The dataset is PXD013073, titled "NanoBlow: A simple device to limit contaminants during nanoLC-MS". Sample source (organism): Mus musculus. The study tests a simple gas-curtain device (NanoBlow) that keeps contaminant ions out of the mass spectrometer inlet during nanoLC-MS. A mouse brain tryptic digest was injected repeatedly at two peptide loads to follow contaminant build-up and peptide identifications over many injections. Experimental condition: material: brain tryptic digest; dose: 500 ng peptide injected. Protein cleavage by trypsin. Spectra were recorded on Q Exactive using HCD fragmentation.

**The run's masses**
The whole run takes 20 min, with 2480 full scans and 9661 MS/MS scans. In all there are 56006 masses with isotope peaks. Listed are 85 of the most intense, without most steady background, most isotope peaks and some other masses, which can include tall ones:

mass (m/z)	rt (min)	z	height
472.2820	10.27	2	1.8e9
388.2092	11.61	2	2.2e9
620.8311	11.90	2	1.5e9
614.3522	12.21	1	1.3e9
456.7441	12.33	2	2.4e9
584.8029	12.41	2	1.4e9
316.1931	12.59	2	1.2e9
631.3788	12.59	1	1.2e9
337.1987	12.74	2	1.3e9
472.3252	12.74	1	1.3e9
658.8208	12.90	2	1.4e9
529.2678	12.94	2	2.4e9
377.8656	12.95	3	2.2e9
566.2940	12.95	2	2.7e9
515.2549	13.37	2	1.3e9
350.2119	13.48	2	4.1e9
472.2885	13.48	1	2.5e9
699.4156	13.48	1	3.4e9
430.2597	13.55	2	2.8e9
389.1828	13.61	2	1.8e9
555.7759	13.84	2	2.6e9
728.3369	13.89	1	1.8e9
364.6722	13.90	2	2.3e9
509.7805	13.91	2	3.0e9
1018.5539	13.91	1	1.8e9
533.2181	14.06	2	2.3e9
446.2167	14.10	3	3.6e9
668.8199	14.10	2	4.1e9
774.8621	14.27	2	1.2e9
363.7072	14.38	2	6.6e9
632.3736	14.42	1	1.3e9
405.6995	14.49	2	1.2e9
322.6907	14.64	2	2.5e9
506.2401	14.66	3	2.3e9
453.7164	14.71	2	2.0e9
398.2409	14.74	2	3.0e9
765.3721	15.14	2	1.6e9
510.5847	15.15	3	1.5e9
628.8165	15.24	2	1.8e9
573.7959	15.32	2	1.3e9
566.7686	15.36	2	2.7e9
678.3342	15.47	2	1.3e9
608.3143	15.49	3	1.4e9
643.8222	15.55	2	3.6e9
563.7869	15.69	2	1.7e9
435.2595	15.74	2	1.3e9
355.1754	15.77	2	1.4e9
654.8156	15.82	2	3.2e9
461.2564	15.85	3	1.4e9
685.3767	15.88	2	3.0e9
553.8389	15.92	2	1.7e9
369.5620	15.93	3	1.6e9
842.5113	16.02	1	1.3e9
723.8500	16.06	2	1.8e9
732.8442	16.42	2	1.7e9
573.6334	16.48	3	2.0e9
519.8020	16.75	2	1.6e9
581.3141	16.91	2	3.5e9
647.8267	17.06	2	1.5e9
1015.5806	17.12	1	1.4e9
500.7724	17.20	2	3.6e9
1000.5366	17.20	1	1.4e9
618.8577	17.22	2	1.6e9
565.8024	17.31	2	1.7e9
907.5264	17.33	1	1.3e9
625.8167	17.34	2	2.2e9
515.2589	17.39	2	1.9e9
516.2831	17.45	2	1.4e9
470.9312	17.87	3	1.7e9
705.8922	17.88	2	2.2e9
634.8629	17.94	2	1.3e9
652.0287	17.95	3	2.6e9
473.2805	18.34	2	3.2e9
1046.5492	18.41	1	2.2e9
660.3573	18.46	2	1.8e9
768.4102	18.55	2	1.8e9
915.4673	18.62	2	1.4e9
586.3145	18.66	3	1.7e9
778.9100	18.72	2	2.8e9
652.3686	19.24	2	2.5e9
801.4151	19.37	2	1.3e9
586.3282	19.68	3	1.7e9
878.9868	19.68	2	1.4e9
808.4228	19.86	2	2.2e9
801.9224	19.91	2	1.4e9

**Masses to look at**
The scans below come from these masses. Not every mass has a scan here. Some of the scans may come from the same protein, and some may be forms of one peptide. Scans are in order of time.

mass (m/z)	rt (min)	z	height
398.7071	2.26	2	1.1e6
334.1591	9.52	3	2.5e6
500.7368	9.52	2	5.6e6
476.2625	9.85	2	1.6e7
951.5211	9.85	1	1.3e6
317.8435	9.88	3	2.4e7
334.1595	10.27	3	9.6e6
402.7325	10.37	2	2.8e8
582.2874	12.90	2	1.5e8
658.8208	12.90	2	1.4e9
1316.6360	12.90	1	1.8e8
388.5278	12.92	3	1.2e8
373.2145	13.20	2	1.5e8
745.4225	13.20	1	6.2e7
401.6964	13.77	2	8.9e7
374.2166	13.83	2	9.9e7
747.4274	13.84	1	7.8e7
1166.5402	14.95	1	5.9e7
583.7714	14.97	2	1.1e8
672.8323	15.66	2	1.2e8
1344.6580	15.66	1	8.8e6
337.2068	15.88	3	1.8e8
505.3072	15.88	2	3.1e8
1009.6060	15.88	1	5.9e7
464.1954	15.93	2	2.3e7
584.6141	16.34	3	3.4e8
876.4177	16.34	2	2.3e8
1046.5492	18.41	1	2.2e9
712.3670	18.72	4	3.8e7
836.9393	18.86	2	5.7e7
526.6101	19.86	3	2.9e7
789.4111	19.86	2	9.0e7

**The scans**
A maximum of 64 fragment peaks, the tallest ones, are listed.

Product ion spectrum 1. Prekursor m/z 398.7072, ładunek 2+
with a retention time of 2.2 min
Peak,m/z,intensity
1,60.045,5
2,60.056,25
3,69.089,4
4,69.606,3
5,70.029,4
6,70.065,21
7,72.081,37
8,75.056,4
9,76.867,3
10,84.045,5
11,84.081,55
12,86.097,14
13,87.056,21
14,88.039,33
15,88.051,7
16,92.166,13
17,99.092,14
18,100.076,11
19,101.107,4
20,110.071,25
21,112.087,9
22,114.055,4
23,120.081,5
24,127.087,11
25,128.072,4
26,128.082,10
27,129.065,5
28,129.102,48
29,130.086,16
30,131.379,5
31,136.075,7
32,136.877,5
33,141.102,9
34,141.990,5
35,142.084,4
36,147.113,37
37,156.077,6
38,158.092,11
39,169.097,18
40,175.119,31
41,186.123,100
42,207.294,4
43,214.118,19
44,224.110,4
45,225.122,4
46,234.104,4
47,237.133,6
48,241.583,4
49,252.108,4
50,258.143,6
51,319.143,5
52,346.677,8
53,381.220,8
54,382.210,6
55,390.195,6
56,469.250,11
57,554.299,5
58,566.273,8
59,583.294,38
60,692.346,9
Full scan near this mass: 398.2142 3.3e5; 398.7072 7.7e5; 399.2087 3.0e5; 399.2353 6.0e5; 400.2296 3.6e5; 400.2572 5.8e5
Peptide call: not identified

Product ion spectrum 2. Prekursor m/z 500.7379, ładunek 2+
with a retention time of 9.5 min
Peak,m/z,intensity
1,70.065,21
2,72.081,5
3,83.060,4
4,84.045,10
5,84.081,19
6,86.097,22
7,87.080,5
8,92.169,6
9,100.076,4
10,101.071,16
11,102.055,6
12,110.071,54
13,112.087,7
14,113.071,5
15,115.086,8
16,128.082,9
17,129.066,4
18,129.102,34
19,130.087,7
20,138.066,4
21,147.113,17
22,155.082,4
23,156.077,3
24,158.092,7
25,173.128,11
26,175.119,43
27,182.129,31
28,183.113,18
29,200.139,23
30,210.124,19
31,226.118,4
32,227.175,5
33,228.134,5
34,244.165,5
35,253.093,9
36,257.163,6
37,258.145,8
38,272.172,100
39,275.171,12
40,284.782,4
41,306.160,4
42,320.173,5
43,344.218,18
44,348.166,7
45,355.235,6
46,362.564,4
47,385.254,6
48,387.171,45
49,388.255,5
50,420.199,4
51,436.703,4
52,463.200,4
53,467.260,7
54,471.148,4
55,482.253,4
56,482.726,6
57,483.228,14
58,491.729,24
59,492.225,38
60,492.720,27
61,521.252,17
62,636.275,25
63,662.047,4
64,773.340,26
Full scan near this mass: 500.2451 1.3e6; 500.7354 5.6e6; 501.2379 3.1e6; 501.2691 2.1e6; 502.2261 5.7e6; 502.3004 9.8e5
Peptide call: QVHDTNMR (99%)
Fragment annotation: immonium V (72.081); immonium Q-NH3 (84.045); a1 (101.071); immonium H (110.071); immonium R-NH3 (112.087); y1-NH3 (158.092); y1 (175.119); a2 (200.139); b2-H2O (210.124); b2 (228.134); int. HD (253.093); y2 (306.160); b6++ (348.166); y6++ (387.171); y3 (420.199); y7++ (436.703); b4-NH3 (463.200); precursor-H2O++ (491.729); precursor-NH3++ (492.225); y4 (521.252); y5 (636.275); y6 (773.340)

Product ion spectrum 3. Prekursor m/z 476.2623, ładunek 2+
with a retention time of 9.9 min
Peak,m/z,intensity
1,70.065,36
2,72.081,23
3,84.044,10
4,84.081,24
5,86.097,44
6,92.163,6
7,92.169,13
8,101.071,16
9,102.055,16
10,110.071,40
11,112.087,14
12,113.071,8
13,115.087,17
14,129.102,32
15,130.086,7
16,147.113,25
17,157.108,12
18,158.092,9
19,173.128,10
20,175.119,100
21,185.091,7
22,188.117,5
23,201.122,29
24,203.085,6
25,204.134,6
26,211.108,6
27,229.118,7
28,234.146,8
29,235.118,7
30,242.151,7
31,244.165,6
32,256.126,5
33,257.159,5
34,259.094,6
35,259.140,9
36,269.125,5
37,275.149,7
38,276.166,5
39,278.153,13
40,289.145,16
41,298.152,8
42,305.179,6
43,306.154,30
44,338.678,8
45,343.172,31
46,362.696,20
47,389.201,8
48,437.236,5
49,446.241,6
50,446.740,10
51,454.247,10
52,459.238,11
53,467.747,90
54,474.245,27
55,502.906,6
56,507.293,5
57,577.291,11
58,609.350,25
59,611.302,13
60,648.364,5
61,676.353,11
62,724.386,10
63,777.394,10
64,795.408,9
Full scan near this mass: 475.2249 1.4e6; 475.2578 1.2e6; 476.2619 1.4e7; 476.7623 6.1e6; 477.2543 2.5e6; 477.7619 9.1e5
Peptide call: RGEPHVTR (95%)
Fragment annotation: immonium P (70.065); immonium V (72.081); immonium E-H2O (84.044); immonium E (102.055); immonium H (110.071); immonium R-NH3 (112.087); y1-H2O (157.108); y1-NH3 (158.092); int. VT-CO (173.128); y1 (175.119); int. VT (201.122); int. PH (235.118); y2-NH3 (259.140); y2 (276.166); b5++ (289.145); y5++ (305.179); b6++ (338.678); b3 (343.172); b7++ (389.201); precursor-NH3++ (467.747); b5 (577.291); y5 (609.350); b6 (676.353); b7 (777.394); y7 (795.408)

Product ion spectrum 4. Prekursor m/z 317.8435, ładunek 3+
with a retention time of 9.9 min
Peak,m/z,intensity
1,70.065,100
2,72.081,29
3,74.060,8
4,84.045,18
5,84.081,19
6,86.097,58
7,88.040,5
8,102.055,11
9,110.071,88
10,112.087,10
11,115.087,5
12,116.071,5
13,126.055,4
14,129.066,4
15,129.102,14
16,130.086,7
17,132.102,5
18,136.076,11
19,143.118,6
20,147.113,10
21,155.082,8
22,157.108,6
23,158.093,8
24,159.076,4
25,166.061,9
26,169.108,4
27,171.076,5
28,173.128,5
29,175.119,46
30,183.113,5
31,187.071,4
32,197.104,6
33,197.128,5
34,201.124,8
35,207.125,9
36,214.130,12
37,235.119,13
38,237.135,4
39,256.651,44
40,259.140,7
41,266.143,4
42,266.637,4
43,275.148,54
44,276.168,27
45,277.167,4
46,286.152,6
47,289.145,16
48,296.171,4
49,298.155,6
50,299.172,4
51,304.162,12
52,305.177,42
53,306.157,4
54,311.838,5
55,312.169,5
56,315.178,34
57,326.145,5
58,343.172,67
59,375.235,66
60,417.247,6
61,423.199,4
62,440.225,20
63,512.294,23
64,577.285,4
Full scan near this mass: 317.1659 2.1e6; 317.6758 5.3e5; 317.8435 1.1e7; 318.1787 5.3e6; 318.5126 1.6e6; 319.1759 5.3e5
The same neutral mass as scan 3, at another charge and at about the same time. Shared peaks include scan 3's b3, b5, b5++, y1, y2 and y5++.
Peptide call: RGEPHVTR (99%)
Fragment annotation: immonium P (70.065); immonium V (72.081); immonium T (74.060); immonium E-H2O (84.045); immonium E (102.055); immonium H (110.071); immonium R-NH3 (112.087); y1-H2O (157.108); y1-NH3 (158.093); int. GE-CO (159.076); int. VT-CO (173.128); y1 (175.119); int. VT-H2O (183.113); int. GE (187.071); b2-NH3 (197.104); int. VT (201.124); int. PH-CO (207.125); b2 (214.130); int. PH (235.119); int. HV (237.135); y4++ (256.651); y2-NH3 (259.140); y2 (276.168); b5++ (289.145); y5-H2O++ (296.171); y5++ (305.177); precursor-H2O+++ (311.838); precursor-NH3+++ (312.169); a3 (315.178); b3-NH3 (326.145); b3 (343.172); y3 (375.235); b4-NH3 (423.199); b4 (440.225); y4 (512.294); b5 (577.285)

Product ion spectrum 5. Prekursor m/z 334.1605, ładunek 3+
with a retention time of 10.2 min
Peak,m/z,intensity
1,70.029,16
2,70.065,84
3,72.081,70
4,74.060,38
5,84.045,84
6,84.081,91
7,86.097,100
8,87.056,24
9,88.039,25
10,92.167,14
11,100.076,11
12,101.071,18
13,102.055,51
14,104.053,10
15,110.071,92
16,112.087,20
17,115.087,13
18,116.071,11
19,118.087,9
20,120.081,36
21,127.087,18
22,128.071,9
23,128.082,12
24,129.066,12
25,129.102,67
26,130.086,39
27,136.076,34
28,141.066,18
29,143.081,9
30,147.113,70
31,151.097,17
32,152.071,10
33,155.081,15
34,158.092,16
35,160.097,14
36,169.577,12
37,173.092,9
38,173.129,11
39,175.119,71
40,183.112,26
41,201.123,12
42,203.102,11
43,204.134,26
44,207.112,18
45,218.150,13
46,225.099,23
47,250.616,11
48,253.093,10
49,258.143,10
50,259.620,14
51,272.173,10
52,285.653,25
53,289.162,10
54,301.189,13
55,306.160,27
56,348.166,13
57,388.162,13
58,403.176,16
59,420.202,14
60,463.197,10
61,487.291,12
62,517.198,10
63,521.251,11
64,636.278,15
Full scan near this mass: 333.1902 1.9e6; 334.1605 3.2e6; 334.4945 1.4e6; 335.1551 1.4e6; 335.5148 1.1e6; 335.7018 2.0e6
The same neutral mass as scan 2, in a different charge state. Recurring here: that scan's y1, y2, y3, y4 and y5.
Peptide call: QVHDTNMR (99%)
Fragment annotation: immonium V (72.081); immonium T (74.060); immonium Q-NH3 (84.045); immonium N (87.056); immonium D (88.039); a1 (101.071); immonium M (104.053); immonium H (110.071); immonium R-NH3 (112.087); y1-NH3 (158.092); y1 (175.119); y2 (306.160); y3-NH3 (403.176); y3 (420.202); b4-NH3 (463.197); y4 (521.251); y5 (636.278)

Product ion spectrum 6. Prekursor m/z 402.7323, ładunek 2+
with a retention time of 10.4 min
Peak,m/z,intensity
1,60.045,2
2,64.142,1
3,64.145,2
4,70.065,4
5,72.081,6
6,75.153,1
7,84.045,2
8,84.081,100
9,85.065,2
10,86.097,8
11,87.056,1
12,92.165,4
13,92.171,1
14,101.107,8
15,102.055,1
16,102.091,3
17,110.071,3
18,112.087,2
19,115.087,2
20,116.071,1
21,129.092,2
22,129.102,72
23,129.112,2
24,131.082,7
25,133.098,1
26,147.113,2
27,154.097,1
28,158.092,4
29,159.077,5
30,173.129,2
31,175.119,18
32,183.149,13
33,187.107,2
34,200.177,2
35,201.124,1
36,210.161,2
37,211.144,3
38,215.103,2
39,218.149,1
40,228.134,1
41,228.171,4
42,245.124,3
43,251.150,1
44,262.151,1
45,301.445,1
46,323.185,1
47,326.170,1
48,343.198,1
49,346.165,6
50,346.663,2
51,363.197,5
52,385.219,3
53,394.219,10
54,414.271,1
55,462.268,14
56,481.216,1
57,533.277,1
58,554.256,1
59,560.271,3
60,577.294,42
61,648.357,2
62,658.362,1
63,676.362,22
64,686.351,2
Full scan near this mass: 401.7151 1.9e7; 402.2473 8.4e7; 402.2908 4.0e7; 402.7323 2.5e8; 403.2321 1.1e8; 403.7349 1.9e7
Peptide call: KVDVTSR (99%)
Fragment annotation: immonium S (60.045); immonium V (72.081); immonium K-NH3 (84.081); a1 (101.107); immonium R-NH3 (112.087); immonium R (129.112); y1-NH3 (158.092); y1 (175.119); a2 (200.177); b2-H2O (210.161); b2-NH3 (211.144); b2 (228.171); y2-NH3 (245.124); y2 (262.151); b3-NH3 (326.170); b3 (343.198); y3 (363.197); precursor-NH3++ (394.219); y4 (462.268); y5-NH3 (560.271); y5 (577.294); y6 (676.362)

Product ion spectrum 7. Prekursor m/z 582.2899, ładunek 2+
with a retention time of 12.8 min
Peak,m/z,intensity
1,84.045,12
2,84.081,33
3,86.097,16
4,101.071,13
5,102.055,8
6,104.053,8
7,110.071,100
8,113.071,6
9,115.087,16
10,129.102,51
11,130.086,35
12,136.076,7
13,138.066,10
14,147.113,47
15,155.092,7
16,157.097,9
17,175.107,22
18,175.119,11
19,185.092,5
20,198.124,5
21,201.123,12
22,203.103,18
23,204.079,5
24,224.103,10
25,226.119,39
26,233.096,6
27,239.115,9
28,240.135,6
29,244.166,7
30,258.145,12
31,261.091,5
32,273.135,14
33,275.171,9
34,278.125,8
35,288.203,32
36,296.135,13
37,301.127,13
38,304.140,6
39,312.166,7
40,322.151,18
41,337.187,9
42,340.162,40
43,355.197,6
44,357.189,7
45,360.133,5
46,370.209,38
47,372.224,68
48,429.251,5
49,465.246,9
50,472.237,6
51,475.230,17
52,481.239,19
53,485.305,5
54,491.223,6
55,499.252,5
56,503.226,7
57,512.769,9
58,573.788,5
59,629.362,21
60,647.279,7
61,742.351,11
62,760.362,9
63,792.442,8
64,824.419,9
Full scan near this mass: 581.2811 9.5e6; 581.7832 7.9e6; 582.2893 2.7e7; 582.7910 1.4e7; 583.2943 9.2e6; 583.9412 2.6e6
Peptide call: MELEAVSEQK (90%)
Fragment annotation: immonium E-H2O (84.045); immonium K-NH3 (84.081); immonium L/I (86.097); immonium Q (101.071); immonium E (102.055); immonium M (104.053); y1-H2O (129.102); y1-NH3 (130.086); y1 (147.113); a2 (233.096); y2-NH3 (258.145); b2 (261.091); y2 (275.171); b4 (503.226); b7-H2O (742.351); b7 (760.362)

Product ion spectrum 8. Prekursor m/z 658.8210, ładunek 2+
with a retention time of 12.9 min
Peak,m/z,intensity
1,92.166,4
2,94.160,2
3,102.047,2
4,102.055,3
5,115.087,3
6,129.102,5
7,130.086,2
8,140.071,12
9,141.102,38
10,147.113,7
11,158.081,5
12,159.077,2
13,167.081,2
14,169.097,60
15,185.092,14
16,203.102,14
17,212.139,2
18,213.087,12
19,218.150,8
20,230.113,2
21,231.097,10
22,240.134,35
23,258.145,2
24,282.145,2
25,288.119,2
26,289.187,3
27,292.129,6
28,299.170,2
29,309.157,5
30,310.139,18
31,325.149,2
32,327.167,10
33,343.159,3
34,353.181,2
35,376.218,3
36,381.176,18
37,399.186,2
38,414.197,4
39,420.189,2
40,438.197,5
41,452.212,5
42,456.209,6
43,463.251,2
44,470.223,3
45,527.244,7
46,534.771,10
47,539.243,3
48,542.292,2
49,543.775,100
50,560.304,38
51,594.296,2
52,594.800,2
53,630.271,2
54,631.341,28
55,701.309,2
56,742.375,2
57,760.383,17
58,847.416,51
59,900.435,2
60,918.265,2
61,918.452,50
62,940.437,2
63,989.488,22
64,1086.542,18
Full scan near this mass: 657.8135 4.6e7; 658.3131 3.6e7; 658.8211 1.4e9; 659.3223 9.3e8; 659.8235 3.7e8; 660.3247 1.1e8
Peptide call: ETPAASEAPSSAAK (99%)
Fragment annotation: a1 (102.055); y1-H2O (129.102); y1-NH3 (130.086); int. PA-CO (141.102); y1 (147.113); int. AS (159.077); int. PS-H2O (167.081); int. PA (169.097); int. PS (185.092); a2 (203.102); b2-H2O (213.087); y2 (218.150); int. AAS (230.113); b2 (231.097); int. PAA (240.134); int. ASE (288.119); y3 (289.187); b3-H2O (310.139); int. PAAS (327.167); int. APSS (343.159); y4 (376.218); b4-H2O (381.176); b4 (399.186); int. PSSAA (414.197); b5-H2O (452.212); int. PAASE (456.209); y5 (463.251); b5 (470.223); int. PAASEA (527.244); y12-H2O++ (534.771); b6-H2O (539.243); y6-H2O (542.292); y12++ (543.775); y6 (560.304); y13++ (594.296); y13++ 13C (594.800); y7 (631.341); y8-H2O (742.375); y8 (760.383); y9 (847.416); y10-H2O (900.435); y10 (918.452); y11 (989.488); y12 (1086.542)

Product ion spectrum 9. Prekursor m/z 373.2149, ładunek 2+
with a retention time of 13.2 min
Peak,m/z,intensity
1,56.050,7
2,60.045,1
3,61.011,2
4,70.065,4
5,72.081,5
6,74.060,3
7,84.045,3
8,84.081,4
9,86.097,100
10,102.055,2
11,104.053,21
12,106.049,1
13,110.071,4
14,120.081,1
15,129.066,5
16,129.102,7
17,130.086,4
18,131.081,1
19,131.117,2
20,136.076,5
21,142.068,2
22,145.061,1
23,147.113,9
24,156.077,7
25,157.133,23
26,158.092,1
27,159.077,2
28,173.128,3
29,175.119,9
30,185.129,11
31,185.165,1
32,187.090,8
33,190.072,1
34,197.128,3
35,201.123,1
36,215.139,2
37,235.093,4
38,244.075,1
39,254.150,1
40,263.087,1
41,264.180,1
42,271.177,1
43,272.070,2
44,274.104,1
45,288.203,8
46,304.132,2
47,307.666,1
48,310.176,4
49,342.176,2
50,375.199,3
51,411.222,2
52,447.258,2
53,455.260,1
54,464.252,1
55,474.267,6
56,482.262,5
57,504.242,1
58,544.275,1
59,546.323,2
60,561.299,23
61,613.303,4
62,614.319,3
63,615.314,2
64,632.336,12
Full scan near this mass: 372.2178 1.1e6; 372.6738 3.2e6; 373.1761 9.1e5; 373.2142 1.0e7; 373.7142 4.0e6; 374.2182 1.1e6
Peptide call: LASGELR (99%)
Fragment annotation: immonium S (60.045); immonium E-H2O (84.045); immonium L/I (86.097); immonium E (102.055); int. AS-CO (131.081); int. SG (145.061); a2 (157.133); y1-NH3 (158.092); int. AS (159.077); y1 (175.119); b2 (185.129); b3-H2O (254.150); y2-NH3 (271.177); int. SGE (274.104); y2 (288.203); y6-H2O++ (307.666); y4 (474.267); y5-NH3 (544.275); y5 (561.299); y6-H2O (614.319); y6-NH3 (615.314); y6 (632.336)

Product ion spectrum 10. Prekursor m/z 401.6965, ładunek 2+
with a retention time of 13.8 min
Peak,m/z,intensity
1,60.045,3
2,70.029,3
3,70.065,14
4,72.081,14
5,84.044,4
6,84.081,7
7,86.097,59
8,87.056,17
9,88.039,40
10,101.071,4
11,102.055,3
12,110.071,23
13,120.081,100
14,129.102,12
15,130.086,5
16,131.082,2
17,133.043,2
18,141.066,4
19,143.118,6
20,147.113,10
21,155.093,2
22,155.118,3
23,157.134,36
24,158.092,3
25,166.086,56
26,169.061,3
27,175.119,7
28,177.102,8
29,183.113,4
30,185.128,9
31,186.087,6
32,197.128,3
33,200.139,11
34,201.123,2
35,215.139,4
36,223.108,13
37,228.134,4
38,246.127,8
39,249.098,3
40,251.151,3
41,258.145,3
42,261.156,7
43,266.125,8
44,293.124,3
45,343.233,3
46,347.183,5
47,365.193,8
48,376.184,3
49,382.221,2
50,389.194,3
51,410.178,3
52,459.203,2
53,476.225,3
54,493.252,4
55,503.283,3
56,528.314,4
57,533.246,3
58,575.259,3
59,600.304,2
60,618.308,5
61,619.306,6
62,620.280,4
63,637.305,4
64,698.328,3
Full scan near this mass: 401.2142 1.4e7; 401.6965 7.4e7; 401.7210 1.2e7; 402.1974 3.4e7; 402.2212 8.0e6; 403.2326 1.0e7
Peptide call: NLHQSGF (90%)
Fragment annotation: immonium S (60.045); immonium Q-NH3 (84.044); immonium L/I (86.097); a1 (87.056); immonium Q (101.071); immonium H (110.071); immonium F (120.081); y1 (166.086); a2 (200.139); y2 (223.108); b2 (228.134); int. LH (251.151); int. HQ (266.125); b3-H2O (347.183); b3 (365.193); int. HQSG (410.178); b4-NH3 (476.225); b4 (493.252); y5 (575.259); b6-NH3 (620.280); b6 (637.305)

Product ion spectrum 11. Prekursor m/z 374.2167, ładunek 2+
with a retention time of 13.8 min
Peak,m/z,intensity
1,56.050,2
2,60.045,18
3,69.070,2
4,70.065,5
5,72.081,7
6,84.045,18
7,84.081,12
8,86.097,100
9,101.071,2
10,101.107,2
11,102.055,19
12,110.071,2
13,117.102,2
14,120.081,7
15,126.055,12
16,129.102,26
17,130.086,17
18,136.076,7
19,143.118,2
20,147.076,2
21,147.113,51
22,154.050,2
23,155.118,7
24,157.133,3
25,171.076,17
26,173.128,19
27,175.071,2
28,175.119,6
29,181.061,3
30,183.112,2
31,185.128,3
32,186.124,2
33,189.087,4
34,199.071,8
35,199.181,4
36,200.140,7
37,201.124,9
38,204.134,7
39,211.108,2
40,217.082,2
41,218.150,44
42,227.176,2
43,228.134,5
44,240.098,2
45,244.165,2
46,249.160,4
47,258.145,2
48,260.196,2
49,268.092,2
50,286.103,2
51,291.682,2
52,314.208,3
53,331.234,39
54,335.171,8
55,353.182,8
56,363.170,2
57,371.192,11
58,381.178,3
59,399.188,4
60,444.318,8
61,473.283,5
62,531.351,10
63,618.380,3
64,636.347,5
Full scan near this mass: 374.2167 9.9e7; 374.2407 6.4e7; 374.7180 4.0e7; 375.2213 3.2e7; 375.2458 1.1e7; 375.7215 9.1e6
Peptide call: ESSILAK (99%)
Fragment annotation: immonium S (60.045); immonium E-H2O (84.045); immonium K-NH3 (84.081); immonium L/I (86.097); immonium K (101.107); a1 (102.055); y1-H2O (129.102); y1-NH3 (130.086); int. SS-CO (147.076); y1 (147.113); int. LA-CO (157.133); int. SS (175.071); int. LA (185.128); a2 (189.087); b2-H2O (199.071); int. IL-CO (199.181); y2-H2O (200.140); y2-NH3 (201.124); b2 (217.082); y2 (218.150); int. IL (227.176); b3-H2O (286.103); y3-NH3 (314.208); y3 (331.234); b4-H2O (399.188); y4 (444.318); y5 (531.351); y6 (618.380)

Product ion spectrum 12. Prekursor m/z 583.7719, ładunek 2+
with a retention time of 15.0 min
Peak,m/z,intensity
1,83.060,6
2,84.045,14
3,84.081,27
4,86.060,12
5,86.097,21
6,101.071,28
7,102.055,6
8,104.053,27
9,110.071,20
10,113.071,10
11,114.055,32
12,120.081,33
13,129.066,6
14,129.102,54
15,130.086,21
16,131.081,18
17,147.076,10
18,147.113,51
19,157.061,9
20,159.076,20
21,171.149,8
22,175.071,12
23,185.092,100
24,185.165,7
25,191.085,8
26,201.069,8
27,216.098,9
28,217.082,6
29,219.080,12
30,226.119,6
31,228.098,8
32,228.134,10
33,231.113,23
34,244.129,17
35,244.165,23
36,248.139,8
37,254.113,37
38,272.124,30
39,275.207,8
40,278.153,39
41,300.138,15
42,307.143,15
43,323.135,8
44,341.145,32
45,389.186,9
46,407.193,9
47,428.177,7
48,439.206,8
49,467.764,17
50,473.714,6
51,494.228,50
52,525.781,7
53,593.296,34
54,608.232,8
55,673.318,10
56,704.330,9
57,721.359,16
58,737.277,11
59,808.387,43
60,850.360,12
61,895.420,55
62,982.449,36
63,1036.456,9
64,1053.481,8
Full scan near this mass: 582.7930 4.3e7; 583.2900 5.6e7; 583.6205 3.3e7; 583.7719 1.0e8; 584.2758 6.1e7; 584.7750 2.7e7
Peptide call: (ac)-AASSSQVSEMK (99%)
Fragment annotation: immonium E-H2O (84.045); immonium K-NH3 (84.081); a1 (86.060); immonium Q (101.071); immonium E (102.055); immonium M (104.053); b1 (114.055); y1-H2O (129.102); y1-NH3 (130.086); int. AS-CO (131.081); int. SS-CO (147.076); y1 (147.113); int. SS-H2O (157.061); int. AS (159.076); int. SS (175.071); b2 (185.092); int. SQ (216.098); int. SE (217.082); int. QV (228.134); a3 (244.129); b3-H2O (254.113); b3 (272.124); y2 (278.153); b4-H2O (341.145); y3-H2O (389.186); y3 (407.193); b5-H2O (428.177); y8-H2O++ (439.206); y4 (494.228); y5 (593.296); b7 (673.318); y6-NH3 (704.330); y6 (721.359); y7 (808.387); y8 (895.420); y9 (982.449); y10-NH3 (1036.456); y10 (1053.481)

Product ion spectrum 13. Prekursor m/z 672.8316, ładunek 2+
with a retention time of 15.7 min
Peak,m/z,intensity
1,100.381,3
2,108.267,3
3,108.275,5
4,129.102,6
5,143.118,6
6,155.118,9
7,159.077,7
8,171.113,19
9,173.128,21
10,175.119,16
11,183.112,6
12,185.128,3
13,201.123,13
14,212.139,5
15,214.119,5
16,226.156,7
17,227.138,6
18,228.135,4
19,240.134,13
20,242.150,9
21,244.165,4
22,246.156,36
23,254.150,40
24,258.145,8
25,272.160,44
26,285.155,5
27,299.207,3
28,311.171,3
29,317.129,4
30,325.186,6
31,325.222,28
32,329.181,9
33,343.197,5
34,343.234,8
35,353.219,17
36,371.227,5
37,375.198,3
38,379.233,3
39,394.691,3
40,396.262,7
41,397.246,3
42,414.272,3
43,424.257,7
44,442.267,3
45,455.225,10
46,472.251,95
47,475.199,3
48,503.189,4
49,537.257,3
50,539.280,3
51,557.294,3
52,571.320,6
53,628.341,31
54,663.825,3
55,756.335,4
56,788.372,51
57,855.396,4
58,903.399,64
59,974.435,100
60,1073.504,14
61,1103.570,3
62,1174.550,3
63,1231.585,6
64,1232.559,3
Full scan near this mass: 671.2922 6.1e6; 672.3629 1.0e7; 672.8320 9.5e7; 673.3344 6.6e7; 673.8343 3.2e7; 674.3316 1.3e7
Peptide call: LGTVADC(cam)GVPEAR (99%)
Fragment annotation: a2 (143.118); int. GT (159.077); b2 (171.113); int. TV-CO (173.128); y1 (175.119); int. TV-H2O (183.112); int. TV (201.123); int. GTV-H2O (240.134); a3 (244.165); y2 (246.156); b3-H2O (254.150); int. GTV (258.145); b3 (272.160); int. C(cam)GV (317.129); int. GTVA (329.181); a4 (343.234); b4-H2O (353.219); b4 (371.227); y3 (375.198); y7++ (394.691); a5 (414.272); b5-H2O (424.257); b5 (442.267); y4-NH3 (455.225); y4 (472.251); y10++ (537.257); b6-H2O (539.280); b6 (557.294); y5 (571.320); y6 (628.341); precursor-H2O++ (663.825); b8-H2O (756.335); y7 (788.372); b9-H2O (855.396); y8 (903.399); y9 (974.435); y10 (1073.504); y11 (1174.550)

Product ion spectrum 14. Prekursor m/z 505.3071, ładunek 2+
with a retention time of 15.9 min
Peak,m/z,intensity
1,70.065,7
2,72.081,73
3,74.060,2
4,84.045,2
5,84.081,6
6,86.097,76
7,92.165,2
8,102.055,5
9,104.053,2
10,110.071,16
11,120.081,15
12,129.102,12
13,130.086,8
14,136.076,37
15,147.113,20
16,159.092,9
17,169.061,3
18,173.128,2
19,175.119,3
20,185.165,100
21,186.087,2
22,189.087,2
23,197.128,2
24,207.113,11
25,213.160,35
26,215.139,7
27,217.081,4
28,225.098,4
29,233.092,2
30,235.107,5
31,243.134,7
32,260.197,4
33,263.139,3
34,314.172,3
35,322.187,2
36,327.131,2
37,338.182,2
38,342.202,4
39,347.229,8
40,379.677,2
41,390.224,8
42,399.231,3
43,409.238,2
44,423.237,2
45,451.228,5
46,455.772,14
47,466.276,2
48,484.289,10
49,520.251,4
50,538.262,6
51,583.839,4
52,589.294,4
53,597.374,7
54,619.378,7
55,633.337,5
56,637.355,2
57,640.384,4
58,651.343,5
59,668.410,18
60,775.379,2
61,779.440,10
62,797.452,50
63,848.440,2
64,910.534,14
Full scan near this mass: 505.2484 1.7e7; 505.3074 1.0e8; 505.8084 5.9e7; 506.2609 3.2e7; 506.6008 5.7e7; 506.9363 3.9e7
Peptide call: VLEALHSIK (99%)
Fragment annotation: immonium V (72.081); immonium E-H2O (84.045); immonium K-NH3 (84.081); immonium L/I (86.097); immonium E (102.055); immonium H (110.071); y1-H2O (129.102); y1-NH3 (130.086); y1 (147.113); a2 (185.165); b2 (213.160); int. LE-CO (215.139); int. HS (225.098); int. LE (243.134); y2 (260.197); int. LEA (314.172); int. ALH (322.187); int. LHS (338.182); b3 (342.202); y3 (347.229); y7-H2O++ (390.224); y7++ (399.231); int. EALH (451.228); y8++ (455.772); y4-H2O (466.276); y4 (484.289); y5 (597.374); y6 (668.410); y7-H2O (779.440); y7 (797.452); y8 (910.534)

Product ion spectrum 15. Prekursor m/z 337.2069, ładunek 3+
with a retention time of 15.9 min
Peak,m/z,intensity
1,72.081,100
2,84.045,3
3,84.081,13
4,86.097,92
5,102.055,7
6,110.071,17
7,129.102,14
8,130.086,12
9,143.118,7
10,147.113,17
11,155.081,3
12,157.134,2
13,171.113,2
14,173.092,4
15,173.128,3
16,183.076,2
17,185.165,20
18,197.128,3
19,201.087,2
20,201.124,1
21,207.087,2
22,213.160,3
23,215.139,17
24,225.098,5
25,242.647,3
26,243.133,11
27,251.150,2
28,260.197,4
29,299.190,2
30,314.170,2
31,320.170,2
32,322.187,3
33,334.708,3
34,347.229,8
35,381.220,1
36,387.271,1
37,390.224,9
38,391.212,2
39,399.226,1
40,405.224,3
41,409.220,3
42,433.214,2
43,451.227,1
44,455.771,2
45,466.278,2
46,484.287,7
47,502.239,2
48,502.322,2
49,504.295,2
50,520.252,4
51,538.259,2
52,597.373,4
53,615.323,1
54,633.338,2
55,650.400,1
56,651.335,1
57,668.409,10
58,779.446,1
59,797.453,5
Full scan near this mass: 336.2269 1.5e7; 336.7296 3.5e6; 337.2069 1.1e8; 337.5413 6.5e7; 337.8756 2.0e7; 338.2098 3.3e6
Same neutral mass as scan 14, at another charge and at about the same time. Recurring here: that scan's y2, y3, y4, y5, y6, y7, y7++ and y8++.
Peptide call: VLEALHSIK (99%)
Fragment annotation: immonium V (72.081); immonium E-H2O (84.045); immonium K-NH3 (84.081); immonium L/I (86.097); immonium E (102.055); immonium H (110.071); y1-H2O (129.102); y1-NH3 (130.086); y1 (147.113); int. EA-CO (173.092); int. SI-CO (173.128); int. EA-H2O (183.076); a2 (185.165); int. EA (201.087); int. SI (201.124); int. HS-H2O (207.087); b2 (213.160); int. LE-CO (215.139); int. HS (225.098); y4++ (242.647); int. LE (243.133); int. LH (251.150); y2 (260.197); y5++ (299.190); int. LEA (314.170); int. ALH (322.187); y6++ (334.708); y3 (347.229); y7-H2O++ (390.224); y7++ (399.226); int. ALHS (409.220); int. EALH (451.227); y8++ (455.771); y4-H2O (466.278); y4 (484.287); y5 (597.373); y6-H2O (650.400); y6 (668.409); y7-H2O (779.446); y7 (797.453)

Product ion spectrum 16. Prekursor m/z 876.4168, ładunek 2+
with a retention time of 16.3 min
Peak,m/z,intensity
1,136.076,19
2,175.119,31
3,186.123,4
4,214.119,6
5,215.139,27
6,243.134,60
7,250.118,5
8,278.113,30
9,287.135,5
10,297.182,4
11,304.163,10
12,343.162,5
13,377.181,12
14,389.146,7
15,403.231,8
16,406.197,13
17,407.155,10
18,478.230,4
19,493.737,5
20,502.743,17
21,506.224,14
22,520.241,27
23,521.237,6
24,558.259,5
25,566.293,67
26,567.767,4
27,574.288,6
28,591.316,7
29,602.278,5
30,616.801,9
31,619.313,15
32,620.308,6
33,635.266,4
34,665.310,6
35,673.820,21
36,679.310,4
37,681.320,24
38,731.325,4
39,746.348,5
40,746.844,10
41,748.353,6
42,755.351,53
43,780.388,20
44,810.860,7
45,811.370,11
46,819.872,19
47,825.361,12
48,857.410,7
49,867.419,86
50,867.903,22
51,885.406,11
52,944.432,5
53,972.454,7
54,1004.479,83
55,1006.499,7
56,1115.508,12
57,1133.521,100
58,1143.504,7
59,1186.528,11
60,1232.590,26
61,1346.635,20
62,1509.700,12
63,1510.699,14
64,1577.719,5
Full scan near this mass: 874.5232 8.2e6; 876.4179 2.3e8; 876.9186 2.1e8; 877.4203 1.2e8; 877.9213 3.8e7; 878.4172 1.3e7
Peptide call: IEYNVEHSVDYVER (99%)
Fragment annotation: immonium Y (136.076); y1 (175.119); int. NV-CO (186.123); int. NV (214.119); a2 (215.139); b2 (243.134); int. YN-CO (250.118); int. YN (278.113); y2-NH3 (287.135); y2 (304.163); int. NVE (343.162); int. YNV (377.181); int. EYN-H2O (389.146); y3 (403.231); b3 (406.197); int. EYN (407.155); y8-H2O++ (493.737); y8++ (502.743); int. EYNV (506.224); b4 (520.241); y9-H2O++ (558.259); y4 (566.293); a5 (591.316); b5-NH3 (602.278); y10++ (616.801); b5 (619.313); y11-NH3++ (665.310); y11++ (673.820); y5 (681.320); b6-NH3 (731.325); y12-H2O++ (746.348); y12-NH3++ (746.844); b6 (748.353); y12++ (755.351); y6 (780.388); y13-H2O++ (810.860); y13++ (819.872); a7 (857.410); y7 (867.419); precursor-NH3++ (867.903); b7 (885.406); y8 (1004.479); y9-H2O (1115.508); y9 (1133.521); b10 (1186.528); y10 (1232.590); y11 (1346.635); y12 (1509.700); y12 13C (1510.699); b13 (1577.719)

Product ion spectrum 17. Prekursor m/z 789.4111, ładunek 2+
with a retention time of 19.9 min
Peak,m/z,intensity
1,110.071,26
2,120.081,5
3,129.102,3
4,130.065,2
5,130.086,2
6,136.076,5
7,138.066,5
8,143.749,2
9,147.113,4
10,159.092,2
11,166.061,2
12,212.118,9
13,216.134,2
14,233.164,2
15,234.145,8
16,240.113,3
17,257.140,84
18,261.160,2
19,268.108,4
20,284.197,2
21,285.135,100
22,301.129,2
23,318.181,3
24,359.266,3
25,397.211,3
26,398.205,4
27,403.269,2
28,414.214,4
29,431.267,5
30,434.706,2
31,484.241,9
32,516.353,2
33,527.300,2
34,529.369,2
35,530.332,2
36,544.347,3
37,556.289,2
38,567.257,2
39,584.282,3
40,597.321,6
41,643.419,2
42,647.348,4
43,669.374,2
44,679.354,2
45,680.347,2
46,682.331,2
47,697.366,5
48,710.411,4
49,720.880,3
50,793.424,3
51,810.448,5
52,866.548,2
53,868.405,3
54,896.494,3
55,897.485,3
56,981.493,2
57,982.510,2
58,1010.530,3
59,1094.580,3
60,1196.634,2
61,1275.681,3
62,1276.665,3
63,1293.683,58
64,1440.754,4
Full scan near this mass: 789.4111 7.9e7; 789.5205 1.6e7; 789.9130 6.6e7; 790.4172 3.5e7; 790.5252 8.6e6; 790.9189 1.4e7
Peptide call: HFPSVNWLISYSK (99%)
Fragment annotation: immonium H (110.071); immonium F (120.081); y1-H2O (129.102); y1-NH3 (130.086); immonium Y (136.076); y1 (147.113); immonium W (159.092); y2-H2O (216.134); y2 (234.145); a2 (257.140); b2 (285.135); int. NW (301.129); y3 (397.211); int. PSVN (398.205); int. NWL (414.214); b7++ (434.706); y4 (484.241); int. NWLI (527.300); int. PSVNW (584.282); y5 (597.321); y11++ (647.348); b6 (682.331); int. PSVNWL (697.366); y6 (710.411); y12++ (720.880); b7 (868.405); y7 (896.494); b8 (981.493); y8 (1010.530); b9 (1094.580); y10 (1196.634); y11-H2O (1275.681); y11-NH3 (1276.665); y11 (1293.683); y12 (1440.754)

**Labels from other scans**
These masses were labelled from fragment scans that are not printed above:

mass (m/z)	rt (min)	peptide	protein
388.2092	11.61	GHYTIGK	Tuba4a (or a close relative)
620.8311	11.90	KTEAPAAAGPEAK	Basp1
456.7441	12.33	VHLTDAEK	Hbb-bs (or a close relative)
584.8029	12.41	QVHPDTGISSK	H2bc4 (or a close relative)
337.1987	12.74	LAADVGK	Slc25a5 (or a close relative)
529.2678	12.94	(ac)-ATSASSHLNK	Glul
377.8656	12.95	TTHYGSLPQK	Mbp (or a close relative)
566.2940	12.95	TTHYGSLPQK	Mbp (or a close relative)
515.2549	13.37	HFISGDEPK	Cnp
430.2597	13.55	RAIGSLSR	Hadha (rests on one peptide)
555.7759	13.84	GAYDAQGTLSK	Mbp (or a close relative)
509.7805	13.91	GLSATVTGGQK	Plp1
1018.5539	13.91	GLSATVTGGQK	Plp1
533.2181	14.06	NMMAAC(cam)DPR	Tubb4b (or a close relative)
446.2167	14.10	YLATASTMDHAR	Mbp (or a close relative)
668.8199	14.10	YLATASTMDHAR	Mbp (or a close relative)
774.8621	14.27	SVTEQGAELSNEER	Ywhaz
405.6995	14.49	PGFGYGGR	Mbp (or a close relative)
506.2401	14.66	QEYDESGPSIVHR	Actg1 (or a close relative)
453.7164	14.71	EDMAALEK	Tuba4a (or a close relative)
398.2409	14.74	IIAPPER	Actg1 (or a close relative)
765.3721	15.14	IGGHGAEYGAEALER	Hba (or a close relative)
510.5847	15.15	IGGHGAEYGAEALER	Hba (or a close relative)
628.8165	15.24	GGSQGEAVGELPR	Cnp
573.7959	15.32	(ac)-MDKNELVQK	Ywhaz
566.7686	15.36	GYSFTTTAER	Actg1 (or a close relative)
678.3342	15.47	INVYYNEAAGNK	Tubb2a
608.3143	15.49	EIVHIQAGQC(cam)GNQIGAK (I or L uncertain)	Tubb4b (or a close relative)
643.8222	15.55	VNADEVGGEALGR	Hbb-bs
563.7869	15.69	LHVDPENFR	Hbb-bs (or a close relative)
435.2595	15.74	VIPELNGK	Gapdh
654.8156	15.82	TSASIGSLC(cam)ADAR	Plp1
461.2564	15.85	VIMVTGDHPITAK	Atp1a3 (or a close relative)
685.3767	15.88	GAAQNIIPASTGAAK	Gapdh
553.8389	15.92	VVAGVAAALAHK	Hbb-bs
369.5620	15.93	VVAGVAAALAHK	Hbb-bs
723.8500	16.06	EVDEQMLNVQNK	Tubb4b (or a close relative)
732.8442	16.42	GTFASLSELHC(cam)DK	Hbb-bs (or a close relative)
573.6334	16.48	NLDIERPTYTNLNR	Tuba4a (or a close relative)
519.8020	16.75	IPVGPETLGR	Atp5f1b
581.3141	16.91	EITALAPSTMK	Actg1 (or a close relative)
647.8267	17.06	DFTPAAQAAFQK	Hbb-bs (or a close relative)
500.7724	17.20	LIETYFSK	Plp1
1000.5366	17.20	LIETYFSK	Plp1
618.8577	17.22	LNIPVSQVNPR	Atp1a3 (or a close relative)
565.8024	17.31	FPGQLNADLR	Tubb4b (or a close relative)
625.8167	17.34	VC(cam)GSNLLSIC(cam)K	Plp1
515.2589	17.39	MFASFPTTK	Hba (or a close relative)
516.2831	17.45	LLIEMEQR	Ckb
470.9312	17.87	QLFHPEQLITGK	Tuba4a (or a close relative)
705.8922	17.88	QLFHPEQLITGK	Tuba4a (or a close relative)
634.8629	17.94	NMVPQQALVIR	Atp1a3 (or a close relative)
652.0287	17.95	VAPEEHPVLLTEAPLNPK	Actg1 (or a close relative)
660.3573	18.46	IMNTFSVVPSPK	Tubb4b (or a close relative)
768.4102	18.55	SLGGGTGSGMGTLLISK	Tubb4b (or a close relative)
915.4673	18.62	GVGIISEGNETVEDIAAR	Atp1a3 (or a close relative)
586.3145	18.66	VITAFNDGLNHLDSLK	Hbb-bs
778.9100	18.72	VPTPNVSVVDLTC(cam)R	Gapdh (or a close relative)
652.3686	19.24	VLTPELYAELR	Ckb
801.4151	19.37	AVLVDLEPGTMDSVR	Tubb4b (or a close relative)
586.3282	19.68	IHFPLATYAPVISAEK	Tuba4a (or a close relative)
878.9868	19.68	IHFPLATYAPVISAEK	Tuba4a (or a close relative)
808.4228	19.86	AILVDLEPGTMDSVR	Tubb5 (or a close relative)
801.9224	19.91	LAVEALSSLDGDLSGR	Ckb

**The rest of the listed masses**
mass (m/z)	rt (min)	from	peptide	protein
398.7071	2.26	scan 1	unknown	-
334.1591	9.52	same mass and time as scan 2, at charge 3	QVHDTNMR	Sv2a (or a close relative)
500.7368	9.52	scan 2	QVHDTNMR	Sv2a (or a close relative)
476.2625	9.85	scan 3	RGEPHVTR	Ppp2ca (or a close relative)
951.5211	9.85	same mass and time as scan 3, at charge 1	RGEPHVTR	Ppp2ca (or a close relative)
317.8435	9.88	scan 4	RGEPHVTR	Ppp2ca (or a close relative)
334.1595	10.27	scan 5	QVHDTNMR	Sv2a (or a close relative)
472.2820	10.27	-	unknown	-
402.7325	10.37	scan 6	KVDVTSR	Sh3gl2
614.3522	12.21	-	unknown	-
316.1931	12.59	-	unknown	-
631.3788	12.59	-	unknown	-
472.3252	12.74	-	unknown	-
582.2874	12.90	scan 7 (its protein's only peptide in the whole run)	MELEAVSEQK	Pmfbp1 (rests on one peptide)
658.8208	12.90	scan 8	ETPAASEAPSSAAK	Basp1
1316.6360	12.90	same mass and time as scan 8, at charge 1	ETPAASEAPSSAAK	Basp1
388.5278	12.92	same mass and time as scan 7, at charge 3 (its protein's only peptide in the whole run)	MELEAVSEQK	Pmfbp1 (rests on one peptide)
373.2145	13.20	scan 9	LASGELR	Igsf8
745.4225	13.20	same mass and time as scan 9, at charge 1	LASGELR	Igsf8
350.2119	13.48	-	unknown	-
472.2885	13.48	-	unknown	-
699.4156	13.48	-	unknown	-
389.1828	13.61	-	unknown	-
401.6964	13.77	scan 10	NLHQSGF	Dpysl2 (or a close relative)
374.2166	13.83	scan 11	ESSILAK	Ap2a1 (or a close relative)
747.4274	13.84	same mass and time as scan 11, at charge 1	ESSILAK	Ap2a1 (or a close relative)
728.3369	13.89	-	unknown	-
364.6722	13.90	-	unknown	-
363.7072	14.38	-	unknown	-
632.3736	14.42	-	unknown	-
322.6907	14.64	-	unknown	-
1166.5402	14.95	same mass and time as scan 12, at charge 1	(ac)-AASSSQVSEMK	Prrt2
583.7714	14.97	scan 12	(ac)-AASSSQVSEMK	Prrt2
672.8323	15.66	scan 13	LGTVADC(cam)GVPEAR	Aldh5a1
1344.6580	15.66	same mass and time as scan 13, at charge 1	LGTVADC(cam)GVPEAR	Aldh5a1
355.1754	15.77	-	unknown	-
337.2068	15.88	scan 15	VLEALHSIK	Ca2
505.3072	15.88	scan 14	VLEALHSIK	Ca2
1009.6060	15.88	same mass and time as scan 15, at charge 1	VLEALHSIK	Ca2
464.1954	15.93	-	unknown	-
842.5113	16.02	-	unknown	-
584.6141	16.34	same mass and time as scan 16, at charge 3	IEYNVEHSVDYVER	Stx1b
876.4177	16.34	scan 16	IEYNVEHSVDYVER	Stx1b
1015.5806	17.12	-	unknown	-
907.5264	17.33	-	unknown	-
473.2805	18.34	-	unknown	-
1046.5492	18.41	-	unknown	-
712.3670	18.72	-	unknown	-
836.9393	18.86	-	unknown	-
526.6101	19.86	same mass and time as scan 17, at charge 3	HFPSVNWLISYSK	Atp6v1a
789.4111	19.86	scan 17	HFPSVNWLISYSK	Atp6v1a